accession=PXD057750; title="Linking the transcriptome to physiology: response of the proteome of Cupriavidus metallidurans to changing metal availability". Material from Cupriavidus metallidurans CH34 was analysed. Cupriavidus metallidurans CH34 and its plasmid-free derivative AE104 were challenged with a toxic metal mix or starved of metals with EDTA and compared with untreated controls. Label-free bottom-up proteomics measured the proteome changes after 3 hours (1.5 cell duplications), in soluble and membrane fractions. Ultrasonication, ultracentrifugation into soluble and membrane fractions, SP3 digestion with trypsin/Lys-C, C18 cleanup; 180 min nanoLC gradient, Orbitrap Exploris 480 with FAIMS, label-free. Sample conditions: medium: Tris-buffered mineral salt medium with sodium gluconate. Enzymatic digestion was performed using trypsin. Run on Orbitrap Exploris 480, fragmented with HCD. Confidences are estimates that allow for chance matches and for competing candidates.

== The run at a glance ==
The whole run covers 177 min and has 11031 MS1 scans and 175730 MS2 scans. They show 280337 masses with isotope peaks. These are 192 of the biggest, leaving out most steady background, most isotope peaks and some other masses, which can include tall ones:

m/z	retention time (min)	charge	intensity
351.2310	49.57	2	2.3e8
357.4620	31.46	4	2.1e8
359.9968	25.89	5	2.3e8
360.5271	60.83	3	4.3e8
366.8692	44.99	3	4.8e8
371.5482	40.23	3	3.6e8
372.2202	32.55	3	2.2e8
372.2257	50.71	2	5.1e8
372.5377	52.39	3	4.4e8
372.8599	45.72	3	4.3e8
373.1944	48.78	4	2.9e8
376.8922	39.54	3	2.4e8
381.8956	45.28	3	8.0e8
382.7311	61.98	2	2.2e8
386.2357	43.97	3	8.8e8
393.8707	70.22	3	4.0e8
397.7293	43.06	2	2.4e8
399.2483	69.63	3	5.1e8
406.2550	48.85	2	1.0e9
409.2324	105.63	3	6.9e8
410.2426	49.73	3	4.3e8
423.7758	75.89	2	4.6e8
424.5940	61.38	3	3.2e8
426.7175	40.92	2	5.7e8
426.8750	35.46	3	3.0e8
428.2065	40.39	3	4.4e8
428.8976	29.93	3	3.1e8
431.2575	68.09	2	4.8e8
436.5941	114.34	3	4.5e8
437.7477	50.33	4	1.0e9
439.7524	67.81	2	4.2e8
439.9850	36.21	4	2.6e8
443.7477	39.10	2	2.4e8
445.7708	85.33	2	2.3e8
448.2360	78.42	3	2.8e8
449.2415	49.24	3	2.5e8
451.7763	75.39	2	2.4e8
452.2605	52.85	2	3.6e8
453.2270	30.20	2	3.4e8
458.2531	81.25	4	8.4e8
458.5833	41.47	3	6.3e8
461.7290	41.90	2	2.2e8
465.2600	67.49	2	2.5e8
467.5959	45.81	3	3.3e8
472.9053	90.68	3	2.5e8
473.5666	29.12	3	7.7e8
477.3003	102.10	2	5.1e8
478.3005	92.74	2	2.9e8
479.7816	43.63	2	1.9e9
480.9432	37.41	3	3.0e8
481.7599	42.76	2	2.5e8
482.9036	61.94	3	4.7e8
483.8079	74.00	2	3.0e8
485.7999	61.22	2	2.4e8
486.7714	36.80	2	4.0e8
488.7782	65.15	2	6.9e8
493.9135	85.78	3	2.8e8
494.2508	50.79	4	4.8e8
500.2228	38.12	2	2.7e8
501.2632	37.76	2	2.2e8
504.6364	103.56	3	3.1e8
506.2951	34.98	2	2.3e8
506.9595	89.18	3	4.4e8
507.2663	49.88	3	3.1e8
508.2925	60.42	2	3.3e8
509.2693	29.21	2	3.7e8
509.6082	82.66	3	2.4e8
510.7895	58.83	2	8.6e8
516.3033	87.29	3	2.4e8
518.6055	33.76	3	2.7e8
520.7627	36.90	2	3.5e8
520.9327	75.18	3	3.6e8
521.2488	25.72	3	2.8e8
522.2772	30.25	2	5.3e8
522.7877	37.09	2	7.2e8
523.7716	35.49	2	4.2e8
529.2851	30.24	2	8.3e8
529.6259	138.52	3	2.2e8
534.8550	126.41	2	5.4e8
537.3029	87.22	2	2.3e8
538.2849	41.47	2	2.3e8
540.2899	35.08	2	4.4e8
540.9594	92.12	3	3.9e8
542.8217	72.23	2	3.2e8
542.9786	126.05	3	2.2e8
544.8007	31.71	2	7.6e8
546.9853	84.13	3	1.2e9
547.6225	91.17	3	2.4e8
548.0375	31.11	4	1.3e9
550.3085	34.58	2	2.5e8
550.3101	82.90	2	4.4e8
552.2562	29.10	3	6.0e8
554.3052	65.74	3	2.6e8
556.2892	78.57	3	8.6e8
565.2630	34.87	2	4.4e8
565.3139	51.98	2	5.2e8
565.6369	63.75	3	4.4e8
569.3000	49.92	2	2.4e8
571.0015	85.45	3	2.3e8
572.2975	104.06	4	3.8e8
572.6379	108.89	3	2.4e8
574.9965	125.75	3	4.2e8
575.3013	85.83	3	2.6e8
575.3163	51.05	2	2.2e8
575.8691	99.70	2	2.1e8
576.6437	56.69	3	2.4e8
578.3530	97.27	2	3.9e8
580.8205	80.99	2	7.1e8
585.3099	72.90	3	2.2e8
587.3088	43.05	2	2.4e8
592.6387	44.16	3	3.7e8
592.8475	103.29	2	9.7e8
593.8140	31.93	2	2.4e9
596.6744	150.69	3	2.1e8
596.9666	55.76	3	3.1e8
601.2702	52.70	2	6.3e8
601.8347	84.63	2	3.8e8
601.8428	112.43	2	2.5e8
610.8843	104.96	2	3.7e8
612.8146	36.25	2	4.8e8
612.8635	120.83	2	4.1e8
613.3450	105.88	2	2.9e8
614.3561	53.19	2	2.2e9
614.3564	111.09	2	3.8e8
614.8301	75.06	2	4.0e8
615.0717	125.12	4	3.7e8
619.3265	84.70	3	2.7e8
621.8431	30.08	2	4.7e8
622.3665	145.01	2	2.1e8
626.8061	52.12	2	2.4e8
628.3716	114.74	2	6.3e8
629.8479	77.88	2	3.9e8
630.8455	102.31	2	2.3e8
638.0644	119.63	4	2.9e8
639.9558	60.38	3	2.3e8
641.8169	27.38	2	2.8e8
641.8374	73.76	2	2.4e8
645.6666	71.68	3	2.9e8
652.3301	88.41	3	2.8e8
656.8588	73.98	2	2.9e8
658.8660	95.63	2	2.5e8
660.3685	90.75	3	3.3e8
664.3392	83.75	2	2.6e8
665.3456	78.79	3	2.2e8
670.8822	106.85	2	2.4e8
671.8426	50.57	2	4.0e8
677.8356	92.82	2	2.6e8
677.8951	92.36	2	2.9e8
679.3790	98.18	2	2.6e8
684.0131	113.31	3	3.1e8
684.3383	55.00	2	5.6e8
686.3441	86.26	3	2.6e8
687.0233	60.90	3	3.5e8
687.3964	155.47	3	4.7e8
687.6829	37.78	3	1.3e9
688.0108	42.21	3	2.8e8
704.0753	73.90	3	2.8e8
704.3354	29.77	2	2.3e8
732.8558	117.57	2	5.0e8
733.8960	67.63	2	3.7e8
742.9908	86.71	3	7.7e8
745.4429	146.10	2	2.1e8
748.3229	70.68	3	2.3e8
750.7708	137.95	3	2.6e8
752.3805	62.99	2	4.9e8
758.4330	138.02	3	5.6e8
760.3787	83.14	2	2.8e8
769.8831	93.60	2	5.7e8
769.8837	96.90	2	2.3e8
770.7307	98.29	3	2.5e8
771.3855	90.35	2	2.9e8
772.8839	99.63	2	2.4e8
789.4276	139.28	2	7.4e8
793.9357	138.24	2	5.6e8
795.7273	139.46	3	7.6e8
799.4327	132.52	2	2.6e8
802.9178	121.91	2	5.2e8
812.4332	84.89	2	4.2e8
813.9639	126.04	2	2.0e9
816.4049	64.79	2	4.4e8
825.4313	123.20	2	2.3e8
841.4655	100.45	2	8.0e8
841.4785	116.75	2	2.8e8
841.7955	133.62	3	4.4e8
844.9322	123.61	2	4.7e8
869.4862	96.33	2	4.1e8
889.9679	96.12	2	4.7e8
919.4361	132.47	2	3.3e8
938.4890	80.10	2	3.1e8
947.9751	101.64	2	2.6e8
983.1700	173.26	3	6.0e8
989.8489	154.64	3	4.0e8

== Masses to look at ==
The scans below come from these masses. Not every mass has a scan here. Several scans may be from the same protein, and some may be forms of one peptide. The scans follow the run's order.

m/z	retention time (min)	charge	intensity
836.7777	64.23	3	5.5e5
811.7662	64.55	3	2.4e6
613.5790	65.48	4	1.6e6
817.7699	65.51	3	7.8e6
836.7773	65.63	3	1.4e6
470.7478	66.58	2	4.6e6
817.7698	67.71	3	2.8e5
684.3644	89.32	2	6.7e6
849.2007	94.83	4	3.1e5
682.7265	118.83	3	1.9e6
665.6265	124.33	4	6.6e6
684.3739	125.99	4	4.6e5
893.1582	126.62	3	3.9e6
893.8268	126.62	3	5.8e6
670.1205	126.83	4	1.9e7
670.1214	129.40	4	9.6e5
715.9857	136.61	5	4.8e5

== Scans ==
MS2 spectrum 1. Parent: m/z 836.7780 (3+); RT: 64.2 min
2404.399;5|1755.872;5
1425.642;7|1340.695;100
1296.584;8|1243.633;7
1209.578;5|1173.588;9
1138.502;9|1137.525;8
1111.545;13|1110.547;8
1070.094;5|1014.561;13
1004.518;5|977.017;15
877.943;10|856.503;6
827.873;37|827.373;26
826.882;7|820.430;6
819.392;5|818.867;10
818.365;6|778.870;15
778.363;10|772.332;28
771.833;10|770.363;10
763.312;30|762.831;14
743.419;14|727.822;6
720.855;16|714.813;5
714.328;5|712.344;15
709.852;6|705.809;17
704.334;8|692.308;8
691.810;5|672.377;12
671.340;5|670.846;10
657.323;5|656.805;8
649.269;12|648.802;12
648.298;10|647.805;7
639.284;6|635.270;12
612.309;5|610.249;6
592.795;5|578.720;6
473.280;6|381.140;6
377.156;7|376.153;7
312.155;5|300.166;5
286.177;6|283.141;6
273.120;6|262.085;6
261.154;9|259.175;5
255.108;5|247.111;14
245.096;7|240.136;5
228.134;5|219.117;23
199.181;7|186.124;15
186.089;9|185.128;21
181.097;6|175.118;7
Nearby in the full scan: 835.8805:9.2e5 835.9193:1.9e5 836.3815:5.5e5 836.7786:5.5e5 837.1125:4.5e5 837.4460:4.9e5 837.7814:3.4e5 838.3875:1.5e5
Suggested sequence: ALGQSVVVDNK[Carboxymethyl]PGGNGTIAAQAVQR
ID confidence: less likely, 30%
Next best: other [more likely than not, 70%]
Annotated peaks:
175.118,y1
185.128,b2
473.280,y4
672.377,y6
743.419,y7
820.430,y16^2
856.503,y8
877.943,y17^2
977.017,y19^2
1014.561,y10

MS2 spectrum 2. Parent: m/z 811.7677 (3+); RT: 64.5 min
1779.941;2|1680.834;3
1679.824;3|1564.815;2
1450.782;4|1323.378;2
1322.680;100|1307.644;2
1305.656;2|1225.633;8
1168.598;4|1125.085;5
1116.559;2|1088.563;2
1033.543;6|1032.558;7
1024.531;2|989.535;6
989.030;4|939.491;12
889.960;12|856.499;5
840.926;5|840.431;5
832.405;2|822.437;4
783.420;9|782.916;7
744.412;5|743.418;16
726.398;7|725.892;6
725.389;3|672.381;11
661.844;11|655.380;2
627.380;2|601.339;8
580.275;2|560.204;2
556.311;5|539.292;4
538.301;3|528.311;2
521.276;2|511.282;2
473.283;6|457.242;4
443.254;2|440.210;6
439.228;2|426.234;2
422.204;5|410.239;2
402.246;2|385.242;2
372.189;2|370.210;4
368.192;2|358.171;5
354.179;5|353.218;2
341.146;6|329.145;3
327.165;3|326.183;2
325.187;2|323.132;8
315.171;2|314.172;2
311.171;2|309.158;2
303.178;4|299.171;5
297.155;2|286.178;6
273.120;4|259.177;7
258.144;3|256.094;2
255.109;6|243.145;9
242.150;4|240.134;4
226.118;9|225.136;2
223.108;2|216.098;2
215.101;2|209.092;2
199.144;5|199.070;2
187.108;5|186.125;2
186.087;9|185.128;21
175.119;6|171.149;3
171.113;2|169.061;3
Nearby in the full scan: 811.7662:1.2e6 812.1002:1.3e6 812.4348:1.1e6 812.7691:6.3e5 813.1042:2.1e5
Suggested sequence: ALGQSVVVDNKPGGN[Ammonia-loss]GTIAAQAVQR
ID confidence: more likely than not, 70%
Next best: other [less likely, 30%]
Annotated peaks:
171.113,int LG
171.149,int VV-28
175.119,y1
185.128,b2
186.087,int GQ
187.108,int SV
199.144,int VV
215.101,int VD
216.098,int QS
242.150,b3
243.145,int NK
255.109,int GQS-18
256.094,int N[Ammonia-loss]GT
273.120,int GQS
286.178,int SVV
299.171,int LGQ
303.178,y2
314.172,int VVD
329.145,int VDN
358.171,int DNK
370.210,b4
372.189,int GQSV
385.242,int SVVV
402.246,y3
439.228,b5-18
440.210,b5-17
457.242,b5
473.283,y4
528.311,a6
538.301,b6-18
539.292,b6-17
556.311,b6
601.339,y5
627.380,a7
655.380,b7
661.844,b14^2
672.381,y6
725.892,y15^2
726.398,y7-17
743.418,y7
782.916,y16^2
783.420,y16^2 iso1
840.431,y17^2
840.926,y17^2 iso1
856.499,y8
889.960,y18^2
939.491,y19^2
989.030,y20^2
989.535,y20^2 iso1
1032.558,y21^2
1116.559,y23-17^2
1125.085,y23^2
1168.598,y12
1225.633,y13
1305.656,b14-17
1322.680,b14
1450.782,y15
1564.815,y16
1679.824,y17
1680.834,y17 iso1

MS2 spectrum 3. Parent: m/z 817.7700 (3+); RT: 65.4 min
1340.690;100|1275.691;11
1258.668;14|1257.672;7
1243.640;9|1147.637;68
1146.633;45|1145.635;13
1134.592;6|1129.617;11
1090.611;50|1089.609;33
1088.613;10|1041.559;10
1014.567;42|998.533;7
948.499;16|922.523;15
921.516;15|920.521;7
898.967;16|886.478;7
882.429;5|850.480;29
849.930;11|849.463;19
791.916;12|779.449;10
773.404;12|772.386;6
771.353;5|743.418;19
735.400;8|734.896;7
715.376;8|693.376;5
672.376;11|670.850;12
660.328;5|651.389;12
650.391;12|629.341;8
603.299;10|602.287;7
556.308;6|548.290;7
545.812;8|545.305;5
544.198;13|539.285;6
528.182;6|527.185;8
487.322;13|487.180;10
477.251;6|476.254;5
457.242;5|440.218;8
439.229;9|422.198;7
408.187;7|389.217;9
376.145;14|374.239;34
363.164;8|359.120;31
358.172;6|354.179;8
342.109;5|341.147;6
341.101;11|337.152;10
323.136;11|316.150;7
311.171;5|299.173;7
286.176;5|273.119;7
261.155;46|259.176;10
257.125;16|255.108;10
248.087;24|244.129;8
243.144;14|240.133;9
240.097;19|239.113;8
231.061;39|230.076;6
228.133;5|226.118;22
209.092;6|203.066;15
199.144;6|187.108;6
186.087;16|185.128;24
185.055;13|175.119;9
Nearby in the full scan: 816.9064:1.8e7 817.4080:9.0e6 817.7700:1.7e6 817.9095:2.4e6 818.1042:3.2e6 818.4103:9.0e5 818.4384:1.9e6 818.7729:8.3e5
Suggested sequence: ALGQSVVVDNKPGGN[Deamidated]GTIAAQAVQR
ID confidence: highly likely, 95%
Annotated peaks:
175.119,y1
185.128,b2
230.076,int GGN[Deamidated]
255.108,int GQS-18
273.119,int GQS
286.176,int SVV
299.173,int LGQ
358.172,int DNK
439.229,b5-18
440.218,b5-17
457.242,b5
539.285,b6-17
556.308,b6
670.850,y14^2
672.376,y6
734.896,y15^2
735.400,y15^2 iso1
743.418,y7
791.916,y16^2
898.967,y18^2
948.499,y19^2
1014.567,y10
1041.559,y21^2
1243.640,y13
1340.690,y14

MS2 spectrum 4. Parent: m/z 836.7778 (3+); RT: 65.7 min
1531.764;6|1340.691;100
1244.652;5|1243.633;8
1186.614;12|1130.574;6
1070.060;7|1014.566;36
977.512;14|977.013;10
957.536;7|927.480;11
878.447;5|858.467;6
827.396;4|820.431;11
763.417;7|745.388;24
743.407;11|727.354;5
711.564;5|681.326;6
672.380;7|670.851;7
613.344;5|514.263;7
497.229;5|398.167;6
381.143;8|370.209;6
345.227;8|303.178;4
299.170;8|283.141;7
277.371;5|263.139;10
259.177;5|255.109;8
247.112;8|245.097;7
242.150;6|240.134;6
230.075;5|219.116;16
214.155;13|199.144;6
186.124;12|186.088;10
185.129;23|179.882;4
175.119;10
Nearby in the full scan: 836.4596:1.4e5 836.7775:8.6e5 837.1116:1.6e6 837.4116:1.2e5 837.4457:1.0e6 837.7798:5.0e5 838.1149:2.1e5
Suggested sequence: no reliable match

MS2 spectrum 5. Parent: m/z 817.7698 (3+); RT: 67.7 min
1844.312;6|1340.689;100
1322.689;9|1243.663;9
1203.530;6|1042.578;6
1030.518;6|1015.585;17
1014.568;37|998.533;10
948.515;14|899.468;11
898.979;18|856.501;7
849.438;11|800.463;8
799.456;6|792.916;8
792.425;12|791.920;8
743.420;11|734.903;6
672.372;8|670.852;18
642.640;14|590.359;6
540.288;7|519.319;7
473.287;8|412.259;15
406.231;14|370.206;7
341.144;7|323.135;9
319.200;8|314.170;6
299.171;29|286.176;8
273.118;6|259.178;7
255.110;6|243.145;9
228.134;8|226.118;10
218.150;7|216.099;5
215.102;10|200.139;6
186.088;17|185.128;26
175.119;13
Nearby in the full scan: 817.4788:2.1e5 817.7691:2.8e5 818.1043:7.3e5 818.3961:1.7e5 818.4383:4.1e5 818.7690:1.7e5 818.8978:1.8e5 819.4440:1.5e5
Same precursor as scan 3, but 2 min later. The peaks in common include that scan's y10, y13, y14, y14^2, y15^2, y16^2, y18^2 and y19^2.
Suggested sequence: ALGQSVVVDNKPGGN[Deamidated]GTIAAQAVQR
ID confidence: highly likely, 95%
Annotated peaks:
175.119,y1
185.128,b2
186.088,int GQ
200.139,int VQ-28
215.102,int VD
216.099,int QS
228.134,int VQ
243.145,int NK
255.110,int GQS-18
273.118,int GQS
286.176,int SVV
299.171,int LGQ
314.170,int VVD
370.206,b4
473.287,y4
670.852,y14^2
672.372,y6
734.903,y15^2
743.420,y7
791.920,y16^2
792.425,y16^2 iso1
849.438,y17^2
856.501,y8
898.979,y18^2
948.515,y19^2
1014.568,y10
1243.663,y13
1322.689,b14
1340.689,y14

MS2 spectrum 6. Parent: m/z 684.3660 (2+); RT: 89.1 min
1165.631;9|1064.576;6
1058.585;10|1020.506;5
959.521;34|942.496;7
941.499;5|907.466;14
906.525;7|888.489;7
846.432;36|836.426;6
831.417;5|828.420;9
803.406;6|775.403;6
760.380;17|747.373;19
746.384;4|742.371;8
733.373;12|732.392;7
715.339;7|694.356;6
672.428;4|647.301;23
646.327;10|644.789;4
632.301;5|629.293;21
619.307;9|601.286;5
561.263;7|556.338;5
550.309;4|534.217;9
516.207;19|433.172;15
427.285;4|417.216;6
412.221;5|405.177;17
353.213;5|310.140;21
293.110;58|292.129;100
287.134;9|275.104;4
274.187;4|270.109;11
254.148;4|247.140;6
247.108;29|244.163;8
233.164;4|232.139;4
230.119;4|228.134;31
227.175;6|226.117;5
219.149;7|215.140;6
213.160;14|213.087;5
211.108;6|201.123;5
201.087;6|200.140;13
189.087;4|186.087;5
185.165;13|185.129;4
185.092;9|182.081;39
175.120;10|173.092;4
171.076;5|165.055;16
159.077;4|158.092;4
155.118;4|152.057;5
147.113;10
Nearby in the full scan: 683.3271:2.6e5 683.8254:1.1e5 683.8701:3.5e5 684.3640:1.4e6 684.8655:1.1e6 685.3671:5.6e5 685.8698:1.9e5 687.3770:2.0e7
Suggested sequence: AKPDGYTLLVQY
ID confidence: almost certain, 99%
Annotated peaks:
182.081,y1
200.140,b2
270.109,int PDG
292.129,y2-18
293.110,y2-17
310.140,y2
412.221,b4
433.172,int PDGY
534.217,int PDGYT
632.301,b6
647.301,int PDGYTL
715.339,b7-18
828.420,b8-18
846.432,b8
941.499,b9-18
942.496,b9-17
959.521,b9
1058.585,b10

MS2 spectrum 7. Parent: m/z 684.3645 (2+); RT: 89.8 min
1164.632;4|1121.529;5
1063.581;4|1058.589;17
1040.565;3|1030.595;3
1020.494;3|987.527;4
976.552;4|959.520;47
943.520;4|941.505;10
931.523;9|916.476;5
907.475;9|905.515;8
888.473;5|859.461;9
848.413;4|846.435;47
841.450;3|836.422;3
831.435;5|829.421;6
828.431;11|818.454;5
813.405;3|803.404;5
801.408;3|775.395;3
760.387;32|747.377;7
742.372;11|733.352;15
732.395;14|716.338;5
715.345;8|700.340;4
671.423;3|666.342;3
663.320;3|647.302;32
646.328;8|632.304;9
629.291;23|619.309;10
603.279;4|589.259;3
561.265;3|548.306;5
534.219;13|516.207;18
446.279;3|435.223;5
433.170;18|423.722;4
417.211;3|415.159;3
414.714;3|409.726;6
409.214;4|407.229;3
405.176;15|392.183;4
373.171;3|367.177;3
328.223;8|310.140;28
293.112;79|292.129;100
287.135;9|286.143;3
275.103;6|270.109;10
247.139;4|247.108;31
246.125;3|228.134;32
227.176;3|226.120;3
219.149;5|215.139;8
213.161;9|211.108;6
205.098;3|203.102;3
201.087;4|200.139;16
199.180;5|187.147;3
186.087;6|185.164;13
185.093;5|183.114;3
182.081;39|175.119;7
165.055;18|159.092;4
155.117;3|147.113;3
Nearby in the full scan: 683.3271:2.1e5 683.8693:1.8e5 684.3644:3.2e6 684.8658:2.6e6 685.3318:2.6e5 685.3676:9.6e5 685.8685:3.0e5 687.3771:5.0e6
Same precursor as scan 6. The peaks in common include scan 6's b2, b6, b8, b9, b10, y1 and y2.
Suggested sequence: AKPDGYTLLVQY
ID confidence: almost certain, 99%
Annotated peaks:
182.081,y1
183.114,b2-17
200.139,b2
270.109,int PDG
292.129,y2-18
293.112,y2-17
310.140,y2
328.223,int TLL
367.177,b7^2
392.183,y3-17
414.714,b8-18^2
423.722,b8^2
433.170,int PDGY
435.223,int GYTL
534.219,int PDGYT
632.304,b6
647.302,int PDGYTL
715.345,b7-18
733.352,b7
828.431,b8-18
846.435,b8
931.523,a9
941.505,b9-18
959.520,b9
1030.595,a10
1058.589,b10

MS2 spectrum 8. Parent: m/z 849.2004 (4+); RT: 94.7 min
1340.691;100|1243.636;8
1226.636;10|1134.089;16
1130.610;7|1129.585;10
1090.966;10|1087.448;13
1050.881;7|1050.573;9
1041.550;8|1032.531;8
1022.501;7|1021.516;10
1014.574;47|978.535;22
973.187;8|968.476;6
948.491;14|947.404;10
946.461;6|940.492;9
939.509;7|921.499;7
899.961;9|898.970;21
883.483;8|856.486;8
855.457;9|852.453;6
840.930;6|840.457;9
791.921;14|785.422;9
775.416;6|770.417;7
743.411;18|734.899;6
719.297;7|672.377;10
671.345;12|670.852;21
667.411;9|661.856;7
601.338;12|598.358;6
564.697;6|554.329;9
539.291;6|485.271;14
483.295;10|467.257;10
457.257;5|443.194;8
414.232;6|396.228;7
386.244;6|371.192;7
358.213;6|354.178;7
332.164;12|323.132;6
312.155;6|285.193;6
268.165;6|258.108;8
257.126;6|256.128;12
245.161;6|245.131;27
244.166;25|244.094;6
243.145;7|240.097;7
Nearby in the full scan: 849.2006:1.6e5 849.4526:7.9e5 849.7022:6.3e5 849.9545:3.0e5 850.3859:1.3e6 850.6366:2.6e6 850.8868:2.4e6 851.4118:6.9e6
Suggested sequence: no peptide assigned

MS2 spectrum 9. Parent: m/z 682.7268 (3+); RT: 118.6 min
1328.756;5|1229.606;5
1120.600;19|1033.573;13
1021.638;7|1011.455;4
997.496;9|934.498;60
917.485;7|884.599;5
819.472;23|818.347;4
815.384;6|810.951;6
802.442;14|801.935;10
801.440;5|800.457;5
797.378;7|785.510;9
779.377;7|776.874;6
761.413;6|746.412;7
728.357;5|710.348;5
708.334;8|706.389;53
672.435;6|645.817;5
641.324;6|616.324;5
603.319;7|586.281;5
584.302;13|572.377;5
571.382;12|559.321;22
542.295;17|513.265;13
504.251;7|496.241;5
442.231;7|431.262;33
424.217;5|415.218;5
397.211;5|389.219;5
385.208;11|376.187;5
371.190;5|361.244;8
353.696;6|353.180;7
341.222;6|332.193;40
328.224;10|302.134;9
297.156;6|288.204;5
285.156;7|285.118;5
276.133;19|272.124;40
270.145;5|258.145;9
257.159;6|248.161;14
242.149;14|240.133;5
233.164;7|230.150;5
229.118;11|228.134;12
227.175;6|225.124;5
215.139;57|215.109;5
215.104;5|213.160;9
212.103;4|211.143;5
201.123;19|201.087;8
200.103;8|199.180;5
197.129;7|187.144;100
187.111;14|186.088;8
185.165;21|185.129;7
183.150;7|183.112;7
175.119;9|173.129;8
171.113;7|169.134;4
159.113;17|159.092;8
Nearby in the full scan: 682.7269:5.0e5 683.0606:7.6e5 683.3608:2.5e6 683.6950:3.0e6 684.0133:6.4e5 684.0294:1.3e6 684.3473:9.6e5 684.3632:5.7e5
Suggested sequence: TLLVQYSGYHVITPLLTK
ID confidence: almost certain, 99%
Annotated peaks:
187.144,a2
197.129,b2-18
215.139,b2
230.150,y2-18
248.161,y2
328.224,b3
361.244,y3
571.382,y5
672.435,y6
746.412,y13^2
785.510,y7
801.440,y14-18^2
801.935,y14-17^2
802.442,y14-17^2 iso1
1021.638,y9
1328.756,y12

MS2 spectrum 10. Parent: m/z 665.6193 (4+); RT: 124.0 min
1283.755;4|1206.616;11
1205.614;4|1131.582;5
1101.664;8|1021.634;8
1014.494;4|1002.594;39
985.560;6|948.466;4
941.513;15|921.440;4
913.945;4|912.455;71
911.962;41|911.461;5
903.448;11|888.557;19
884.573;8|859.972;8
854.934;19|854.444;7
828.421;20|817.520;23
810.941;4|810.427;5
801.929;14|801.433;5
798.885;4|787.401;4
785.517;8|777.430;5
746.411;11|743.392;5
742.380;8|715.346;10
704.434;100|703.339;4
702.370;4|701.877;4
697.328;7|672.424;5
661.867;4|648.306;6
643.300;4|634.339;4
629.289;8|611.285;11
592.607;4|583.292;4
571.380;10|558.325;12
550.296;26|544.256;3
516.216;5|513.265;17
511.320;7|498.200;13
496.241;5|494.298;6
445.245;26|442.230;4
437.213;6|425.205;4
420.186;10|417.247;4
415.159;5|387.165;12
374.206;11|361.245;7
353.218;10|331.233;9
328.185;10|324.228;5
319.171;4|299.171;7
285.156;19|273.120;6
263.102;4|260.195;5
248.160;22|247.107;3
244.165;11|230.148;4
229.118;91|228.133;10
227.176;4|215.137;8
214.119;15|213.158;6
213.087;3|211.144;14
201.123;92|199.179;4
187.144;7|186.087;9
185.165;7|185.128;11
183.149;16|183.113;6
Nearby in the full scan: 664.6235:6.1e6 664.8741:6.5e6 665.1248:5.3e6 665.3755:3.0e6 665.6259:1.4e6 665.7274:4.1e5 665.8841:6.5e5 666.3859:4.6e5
Suggested sequence: AKPDGYT[Dehydrated]LLVQYSGYHVITPLLTK
ID confidence: less likely, 20%
Next best: AKPD[Dehydrated]GYTLLVQYSGYHVITPLLTK [less likely, 15%]; other [more likely than not, 65%]
The peaks do not settle the modification site.
Annotated peaks under the best match:
183.113,b2-17
230.148,y2-18
248.160,y2
361.245,y3
511.320,y9^2
571.380,y5
672.424,y6
697.328,b7-18
715.346,b7
746.411,y13^2
785.517,y7
801.433,y14-18^2
801.929,y14-17^2
810.427,b8-18
828.421,b8
859.972,y15^2
884.573,y8
941.513,b9
1021.634,y9

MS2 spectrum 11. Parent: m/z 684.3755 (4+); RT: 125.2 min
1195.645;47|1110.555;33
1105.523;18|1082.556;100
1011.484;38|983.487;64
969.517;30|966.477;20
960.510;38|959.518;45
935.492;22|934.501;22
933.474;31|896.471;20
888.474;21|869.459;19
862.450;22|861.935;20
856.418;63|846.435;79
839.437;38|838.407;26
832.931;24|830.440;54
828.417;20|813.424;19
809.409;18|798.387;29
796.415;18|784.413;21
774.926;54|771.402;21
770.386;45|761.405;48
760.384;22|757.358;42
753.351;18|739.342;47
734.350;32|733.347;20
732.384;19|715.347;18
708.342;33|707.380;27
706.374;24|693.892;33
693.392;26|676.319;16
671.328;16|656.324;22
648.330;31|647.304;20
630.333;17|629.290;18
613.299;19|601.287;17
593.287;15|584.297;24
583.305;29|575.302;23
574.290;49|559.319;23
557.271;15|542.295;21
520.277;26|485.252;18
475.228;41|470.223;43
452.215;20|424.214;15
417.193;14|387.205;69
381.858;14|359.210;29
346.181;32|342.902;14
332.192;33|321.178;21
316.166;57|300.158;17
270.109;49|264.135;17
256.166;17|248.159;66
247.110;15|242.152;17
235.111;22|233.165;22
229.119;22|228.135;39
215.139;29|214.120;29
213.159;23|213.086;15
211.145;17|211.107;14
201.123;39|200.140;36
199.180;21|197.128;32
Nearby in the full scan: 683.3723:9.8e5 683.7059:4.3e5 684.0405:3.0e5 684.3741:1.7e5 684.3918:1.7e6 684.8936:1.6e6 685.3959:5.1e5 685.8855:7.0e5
Suggested sequence: AKPDGYTLLVQYSGYH[Carbamidomethyl]VITPLLTK
ID confidence: less likely, 35%
Next best: other [more likely than not, 65%]
Annotated peaks:
200.140,b2
248.159,y2
270.109,int PDG
452.215,b5-17
647.304,int PDGYTL
693.392,y12^2
693.892,y12^2 iso1
715.347,b7-18
733.347,b7
774.926,y13^2
813.424,y21^3
828.417,b8-18
830.440,y14-17^2
846.435,b8
888.474,y15^2
959.518,b9
966.477,b17-18^2
1082.556,b19^2

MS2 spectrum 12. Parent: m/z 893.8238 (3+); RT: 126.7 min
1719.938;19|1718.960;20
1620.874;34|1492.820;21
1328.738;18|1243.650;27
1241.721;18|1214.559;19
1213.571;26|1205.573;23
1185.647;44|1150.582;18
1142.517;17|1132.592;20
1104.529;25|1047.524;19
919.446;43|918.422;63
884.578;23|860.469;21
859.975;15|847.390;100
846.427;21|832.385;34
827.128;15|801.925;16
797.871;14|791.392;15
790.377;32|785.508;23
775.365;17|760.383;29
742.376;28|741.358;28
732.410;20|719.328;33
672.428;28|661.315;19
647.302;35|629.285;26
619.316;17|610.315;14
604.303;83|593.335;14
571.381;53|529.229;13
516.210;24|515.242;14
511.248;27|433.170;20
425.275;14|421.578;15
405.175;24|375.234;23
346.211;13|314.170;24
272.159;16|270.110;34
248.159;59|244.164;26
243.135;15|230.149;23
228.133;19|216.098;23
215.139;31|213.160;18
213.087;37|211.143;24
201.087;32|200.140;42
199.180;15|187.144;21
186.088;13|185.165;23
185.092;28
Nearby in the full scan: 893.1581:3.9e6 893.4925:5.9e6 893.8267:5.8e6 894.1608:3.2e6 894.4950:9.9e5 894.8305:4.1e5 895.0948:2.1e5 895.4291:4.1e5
Suggested sequence: AKPDGYTLLVQYSGYHVITPLLTK via the M+2 peak
ID confidence: more likely than not, 65%
Next best: AKPDGYTLLVQ[Deamidated]YSGYHVITPLLTK via the M+1 peak [less likely, 25%]
Deamidation and a 13C precursor both add about 1 Da.
Annotated peaks under the best match:
200.140,b2
230.149,y2-18
248.159,y2
571.381,y5
672.428,y6
785.508,y7
801.925,y14-17^2
846.427,b8
859.975,y15^2
860.469,y15^2 iso1
884.578,y8
1150.582,b21-17^2
1241.721,y11
1328.738,y12
1718.960,y15

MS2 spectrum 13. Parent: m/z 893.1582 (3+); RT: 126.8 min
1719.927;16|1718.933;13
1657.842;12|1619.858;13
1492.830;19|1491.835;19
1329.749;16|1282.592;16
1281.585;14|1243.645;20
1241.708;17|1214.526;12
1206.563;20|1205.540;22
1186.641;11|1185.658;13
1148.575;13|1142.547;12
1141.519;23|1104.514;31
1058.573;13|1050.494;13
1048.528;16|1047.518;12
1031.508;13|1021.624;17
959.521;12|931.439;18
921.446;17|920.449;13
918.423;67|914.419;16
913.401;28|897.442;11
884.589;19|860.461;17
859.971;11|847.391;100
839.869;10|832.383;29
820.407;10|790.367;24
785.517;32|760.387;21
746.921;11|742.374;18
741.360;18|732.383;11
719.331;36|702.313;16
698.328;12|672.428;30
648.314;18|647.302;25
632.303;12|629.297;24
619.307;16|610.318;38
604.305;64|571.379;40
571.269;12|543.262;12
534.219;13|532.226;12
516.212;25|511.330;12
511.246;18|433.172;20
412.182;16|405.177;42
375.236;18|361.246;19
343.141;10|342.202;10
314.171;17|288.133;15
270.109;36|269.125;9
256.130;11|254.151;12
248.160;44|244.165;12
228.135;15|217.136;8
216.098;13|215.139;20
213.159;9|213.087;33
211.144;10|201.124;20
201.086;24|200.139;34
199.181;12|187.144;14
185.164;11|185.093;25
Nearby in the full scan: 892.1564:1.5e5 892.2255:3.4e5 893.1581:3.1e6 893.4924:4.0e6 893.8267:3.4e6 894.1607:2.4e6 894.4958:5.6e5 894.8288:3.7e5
Compared with scan 9, the neutral mass is about 631.29 Da heavier. The peaks in common include that scan's y2, y3, y5, y6, y7 and y9. Moved by the same mass: scan 9's b3 to 959.521 (b9 here).
Suggested sequence: AKPDGYTLLVQYSGYHVITPLLTK
ID confidence: almost certain, 99%
Annotated peaks:
200.139,b2
248.160,y2
270.109,int PDG
361.246,y3
433.172,int PDGY
511.330,y9^2
534.219,int PDGYT
571.379,y5
604.305,a6
632.303,b6
647.302,int PDGYTL
672.428,y6
785.517,y7
820.407,b15-17^2
859.971,y15^2
884.589,y8
897.442,b16^2
959.521,b9
1021.624,y9
1058.573,b10
1186.641,b11
1241.708,y11
1491.835,y13
1492.830,y13 iso1
1619.858,y14
1718.933,y15
1719.927,y15 iso1

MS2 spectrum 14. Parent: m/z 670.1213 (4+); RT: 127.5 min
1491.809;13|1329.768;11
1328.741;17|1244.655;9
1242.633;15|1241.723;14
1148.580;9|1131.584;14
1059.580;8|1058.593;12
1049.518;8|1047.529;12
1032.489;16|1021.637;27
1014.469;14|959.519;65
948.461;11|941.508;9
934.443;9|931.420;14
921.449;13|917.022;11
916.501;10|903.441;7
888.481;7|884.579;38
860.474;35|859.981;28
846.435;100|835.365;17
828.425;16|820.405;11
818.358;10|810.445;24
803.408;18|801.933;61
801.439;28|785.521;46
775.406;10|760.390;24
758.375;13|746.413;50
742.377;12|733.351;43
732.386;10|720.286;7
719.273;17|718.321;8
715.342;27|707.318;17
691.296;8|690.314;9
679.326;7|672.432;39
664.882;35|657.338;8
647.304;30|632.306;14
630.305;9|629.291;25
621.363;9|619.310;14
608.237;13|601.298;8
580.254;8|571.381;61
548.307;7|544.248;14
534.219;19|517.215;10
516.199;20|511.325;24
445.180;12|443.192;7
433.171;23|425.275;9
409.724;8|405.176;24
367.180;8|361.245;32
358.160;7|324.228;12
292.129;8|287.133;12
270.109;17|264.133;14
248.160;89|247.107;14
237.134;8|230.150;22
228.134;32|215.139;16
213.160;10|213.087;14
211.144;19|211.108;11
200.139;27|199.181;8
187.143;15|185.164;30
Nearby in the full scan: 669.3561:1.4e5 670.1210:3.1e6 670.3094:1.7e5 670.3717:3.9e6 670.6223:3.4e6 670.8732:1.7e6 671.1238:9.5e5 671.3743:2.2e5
The same neutral mass as scan 13, in a different charge state. The peaks in common include that scan's y6, y7, y8, y9, y9^2, y11, y13 and y15^2.
Suggested sequence: AKPDGYTLLVQYSGYHVITPLLTK
ID confidence: almost certain, 99%
Annotated peaks:
185.164,int LV-28
187.143,int TL-28
200.139,b2
211.144,int PL
213.087,int PD
213.160,int LV
215.139,int TL
228.134,int VQ
230.150,y2-18
237.134,int HV
248.160,y2
264.133,int QY-28
270.109,int PDG
292.129,int QY
324.228,int PLL
361.245,y3
367.180,b7^2
425.275,int ITPL
433.171,int PDGY
445.180,int SGYH
511.325,y9^2
534.219,int PDGYT
571.381,y5
621.363,y11^2
632.306,b6
647.304,int PDGYTL
664.882,y12^2
672.432,y6
715.342,b7-18
733.351,b7
746.413,y13^2
785.521,y7
801.439,y14-18^2
801.933,y14-17^2
810.445,y14^2
820.405,b15-17^2
828.425,b8-18
846.435,b8
859.981,y15^2
884.579,y8
941.508,b9-18
959.519,b9
1021.637,y9
1058.593,b10
1241.723,y11
1328.741,y12
1491.809,y13

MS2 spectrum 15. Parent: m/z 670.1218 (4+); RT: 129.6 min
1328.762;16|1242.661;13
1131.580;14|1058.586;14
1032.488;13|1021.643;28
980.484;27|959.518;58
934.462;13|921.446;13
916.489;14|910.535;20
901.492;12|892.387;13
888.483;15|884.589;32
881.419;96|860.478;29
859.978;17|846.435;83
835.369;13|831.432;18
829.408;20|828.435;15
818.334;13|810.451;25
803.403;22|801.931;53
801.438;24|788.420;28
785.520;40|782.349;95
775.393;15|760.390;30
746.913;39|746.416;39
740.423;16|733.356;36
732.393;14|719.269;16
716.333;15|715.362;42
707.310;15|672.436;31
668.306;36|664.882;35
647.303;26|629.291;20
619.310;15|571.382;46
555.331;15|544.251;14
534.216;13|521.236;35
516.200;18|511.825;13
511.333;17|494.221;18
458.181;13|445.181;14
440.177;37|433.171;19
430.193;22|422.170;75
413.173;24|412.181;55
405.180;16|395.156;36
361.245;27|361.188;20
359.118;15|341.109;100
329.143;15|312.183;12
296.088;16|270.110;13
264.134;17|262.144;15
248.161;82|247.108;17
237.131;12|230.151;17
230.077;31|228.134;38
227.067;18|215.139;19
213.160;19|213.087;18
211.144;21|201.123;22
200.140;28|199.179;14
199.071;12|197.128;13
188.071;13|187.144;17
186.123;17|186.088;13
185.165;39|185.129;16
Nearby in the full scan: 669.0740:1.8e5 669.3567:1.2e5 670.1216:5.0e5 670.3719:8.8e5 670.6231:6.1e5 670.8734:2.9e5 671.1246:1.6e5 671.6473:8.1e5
The same precursor as scan 14, but 2 min later. Shared peaks include that scan's y8, y9, y9^2, y12, y12^2, y13^2, y14^2 and y15^2.
Suggested sequence: AKPDGYTLLVQYSGYHVITPLLTK
ID confidence: almost certain, 99%
Annotated peaks:
200.140,b2
230.151,y2-18
248.161,y2
270.110,int PDG
361.245,y3
433.171,int PDGY
445.181,int SGYH
511.333,y9^2
571.382,y5
647.303,int PDGYTL
664.882,y12^2
672.436,y6
716.333,b7-17
733.356,b7
746.416,y13^2
746.913,y13^2 iso1
785.520,y7
801.438,y14-18^2
801.931,y14-17^2
810.451,y14^2
828.435,b8-18
829.408,b8-17
846.435,b8
859.978,y15^2
860.478,y15^2 iso1
884.589,y8
959.518,b9
1021.643,y9
1058.586,b10
1328.762,y12

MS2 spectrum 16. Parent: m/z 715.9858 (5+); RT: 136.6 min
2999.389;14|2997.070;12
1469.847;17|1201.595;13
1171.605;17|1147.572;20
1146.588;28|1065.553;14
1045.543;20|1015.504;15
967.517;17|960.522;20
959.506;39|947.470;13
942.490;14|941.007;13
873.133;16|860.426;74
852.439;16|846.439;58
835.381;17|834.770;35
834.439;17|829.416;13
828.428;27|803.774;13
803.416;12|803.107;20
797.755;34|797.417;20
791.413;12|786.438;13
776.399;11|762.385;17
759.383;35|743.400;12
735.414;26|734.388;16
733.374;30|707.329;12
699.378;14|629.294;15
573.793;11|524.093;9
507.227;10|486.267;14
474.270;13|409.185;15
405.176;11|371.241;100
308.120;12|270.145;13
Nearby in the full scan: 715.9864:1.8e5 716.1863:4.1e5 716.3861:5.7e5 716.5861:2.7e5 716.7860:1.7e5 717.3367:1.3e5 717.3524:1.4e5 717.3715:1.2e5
Suggested sequence: AKPDGYTLLVQYSGYHVITPLLTK[Carbamidomethyl]TSWDPVR
ID confidence: about even, 40%
Next best: other [about even, 60%]
Annotated peaks:
371.241,y3
486.267,y4
573.793,y9^2
735.414,y12^2
759.383,y6
797.417,y20^3
797.755,y20^3 iso1
828.428,b8-18
829.416,b8-17
846.439,b8
860.426,y7
873.133,y22^3
942.490,b9-17
959.506,b9
960.522,y16^2
1045.543,y8
1146.588,y9

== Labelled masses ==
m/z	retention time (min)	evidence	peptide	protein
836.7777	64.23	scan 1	ALGQSVVVDNK[Carboxymethyl]PGGNGTIAAQAVQR (only a guess)	bug, if the peptide is right
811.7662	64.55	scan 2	ALGQSVVVDNKPGGN[Ammonia-loss]GTIAAQAVQR (uncertain)	bug, if the peptide is right
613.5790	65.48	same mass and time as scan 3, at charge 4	ALGQSVVVDNKPGGN[Deamidated]GTIAAQAVQR	bug
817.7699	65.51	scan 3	ALGQSVVVDNKPGGN[Deamidated]GTIAAQAVQR	bug
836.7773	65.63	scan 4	unknown	-
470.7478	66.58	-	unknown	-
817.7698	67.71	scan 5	ALGQSVVVDNKPGGN[Deamidated]GTIAAQAVQR	bug
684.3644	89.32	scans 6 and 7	AKPDGYTLLVQY	bug
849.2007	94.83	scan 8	unknown	-
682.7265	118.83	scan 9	TLLVQYSGYHVITPLLTK	bug
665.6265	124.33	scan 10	AKPDGYT[Dehydrated]LLVQYSGYHVITPLLTK (only a guess)	bug, if the peptide is right
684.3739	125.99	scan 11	AKPDGYTLLVQYSGYH[Carbamidomethyl]VITPLLTK (only a guess)	bug, if the peptide is right
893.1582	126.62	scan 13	AKPDGYTLLVQYSGYHVITPLLTK	bug
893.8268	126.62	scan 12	AKPDGYTLLVQYSGYHVITPLLTK via the M+2 peak (uncertain)	bug
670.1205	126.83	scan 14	AKPDGYTLLVQYSGYHVITPLLTK	bug
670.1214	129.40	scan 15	AKPDGYTLLVQYSGYHVITPLLTK	bug
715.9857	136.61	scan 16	AKPDGYTLLVQYSGYHVITPLLTK[Carbamidomethyl]TSWDPVR (only a guess)	bug, if the peptide is right

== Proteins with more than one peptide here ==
- Scans 3, 5, 6, 7, 9, 12, 13, 14 and 15: 4 peptides of Extra-cytoplasmic Solute Receptor (bug, Q1LLH4). These scans cover residues 61-109 of its 326 residues. Scans 1, 2, 10, 11 and 16 may belong here too.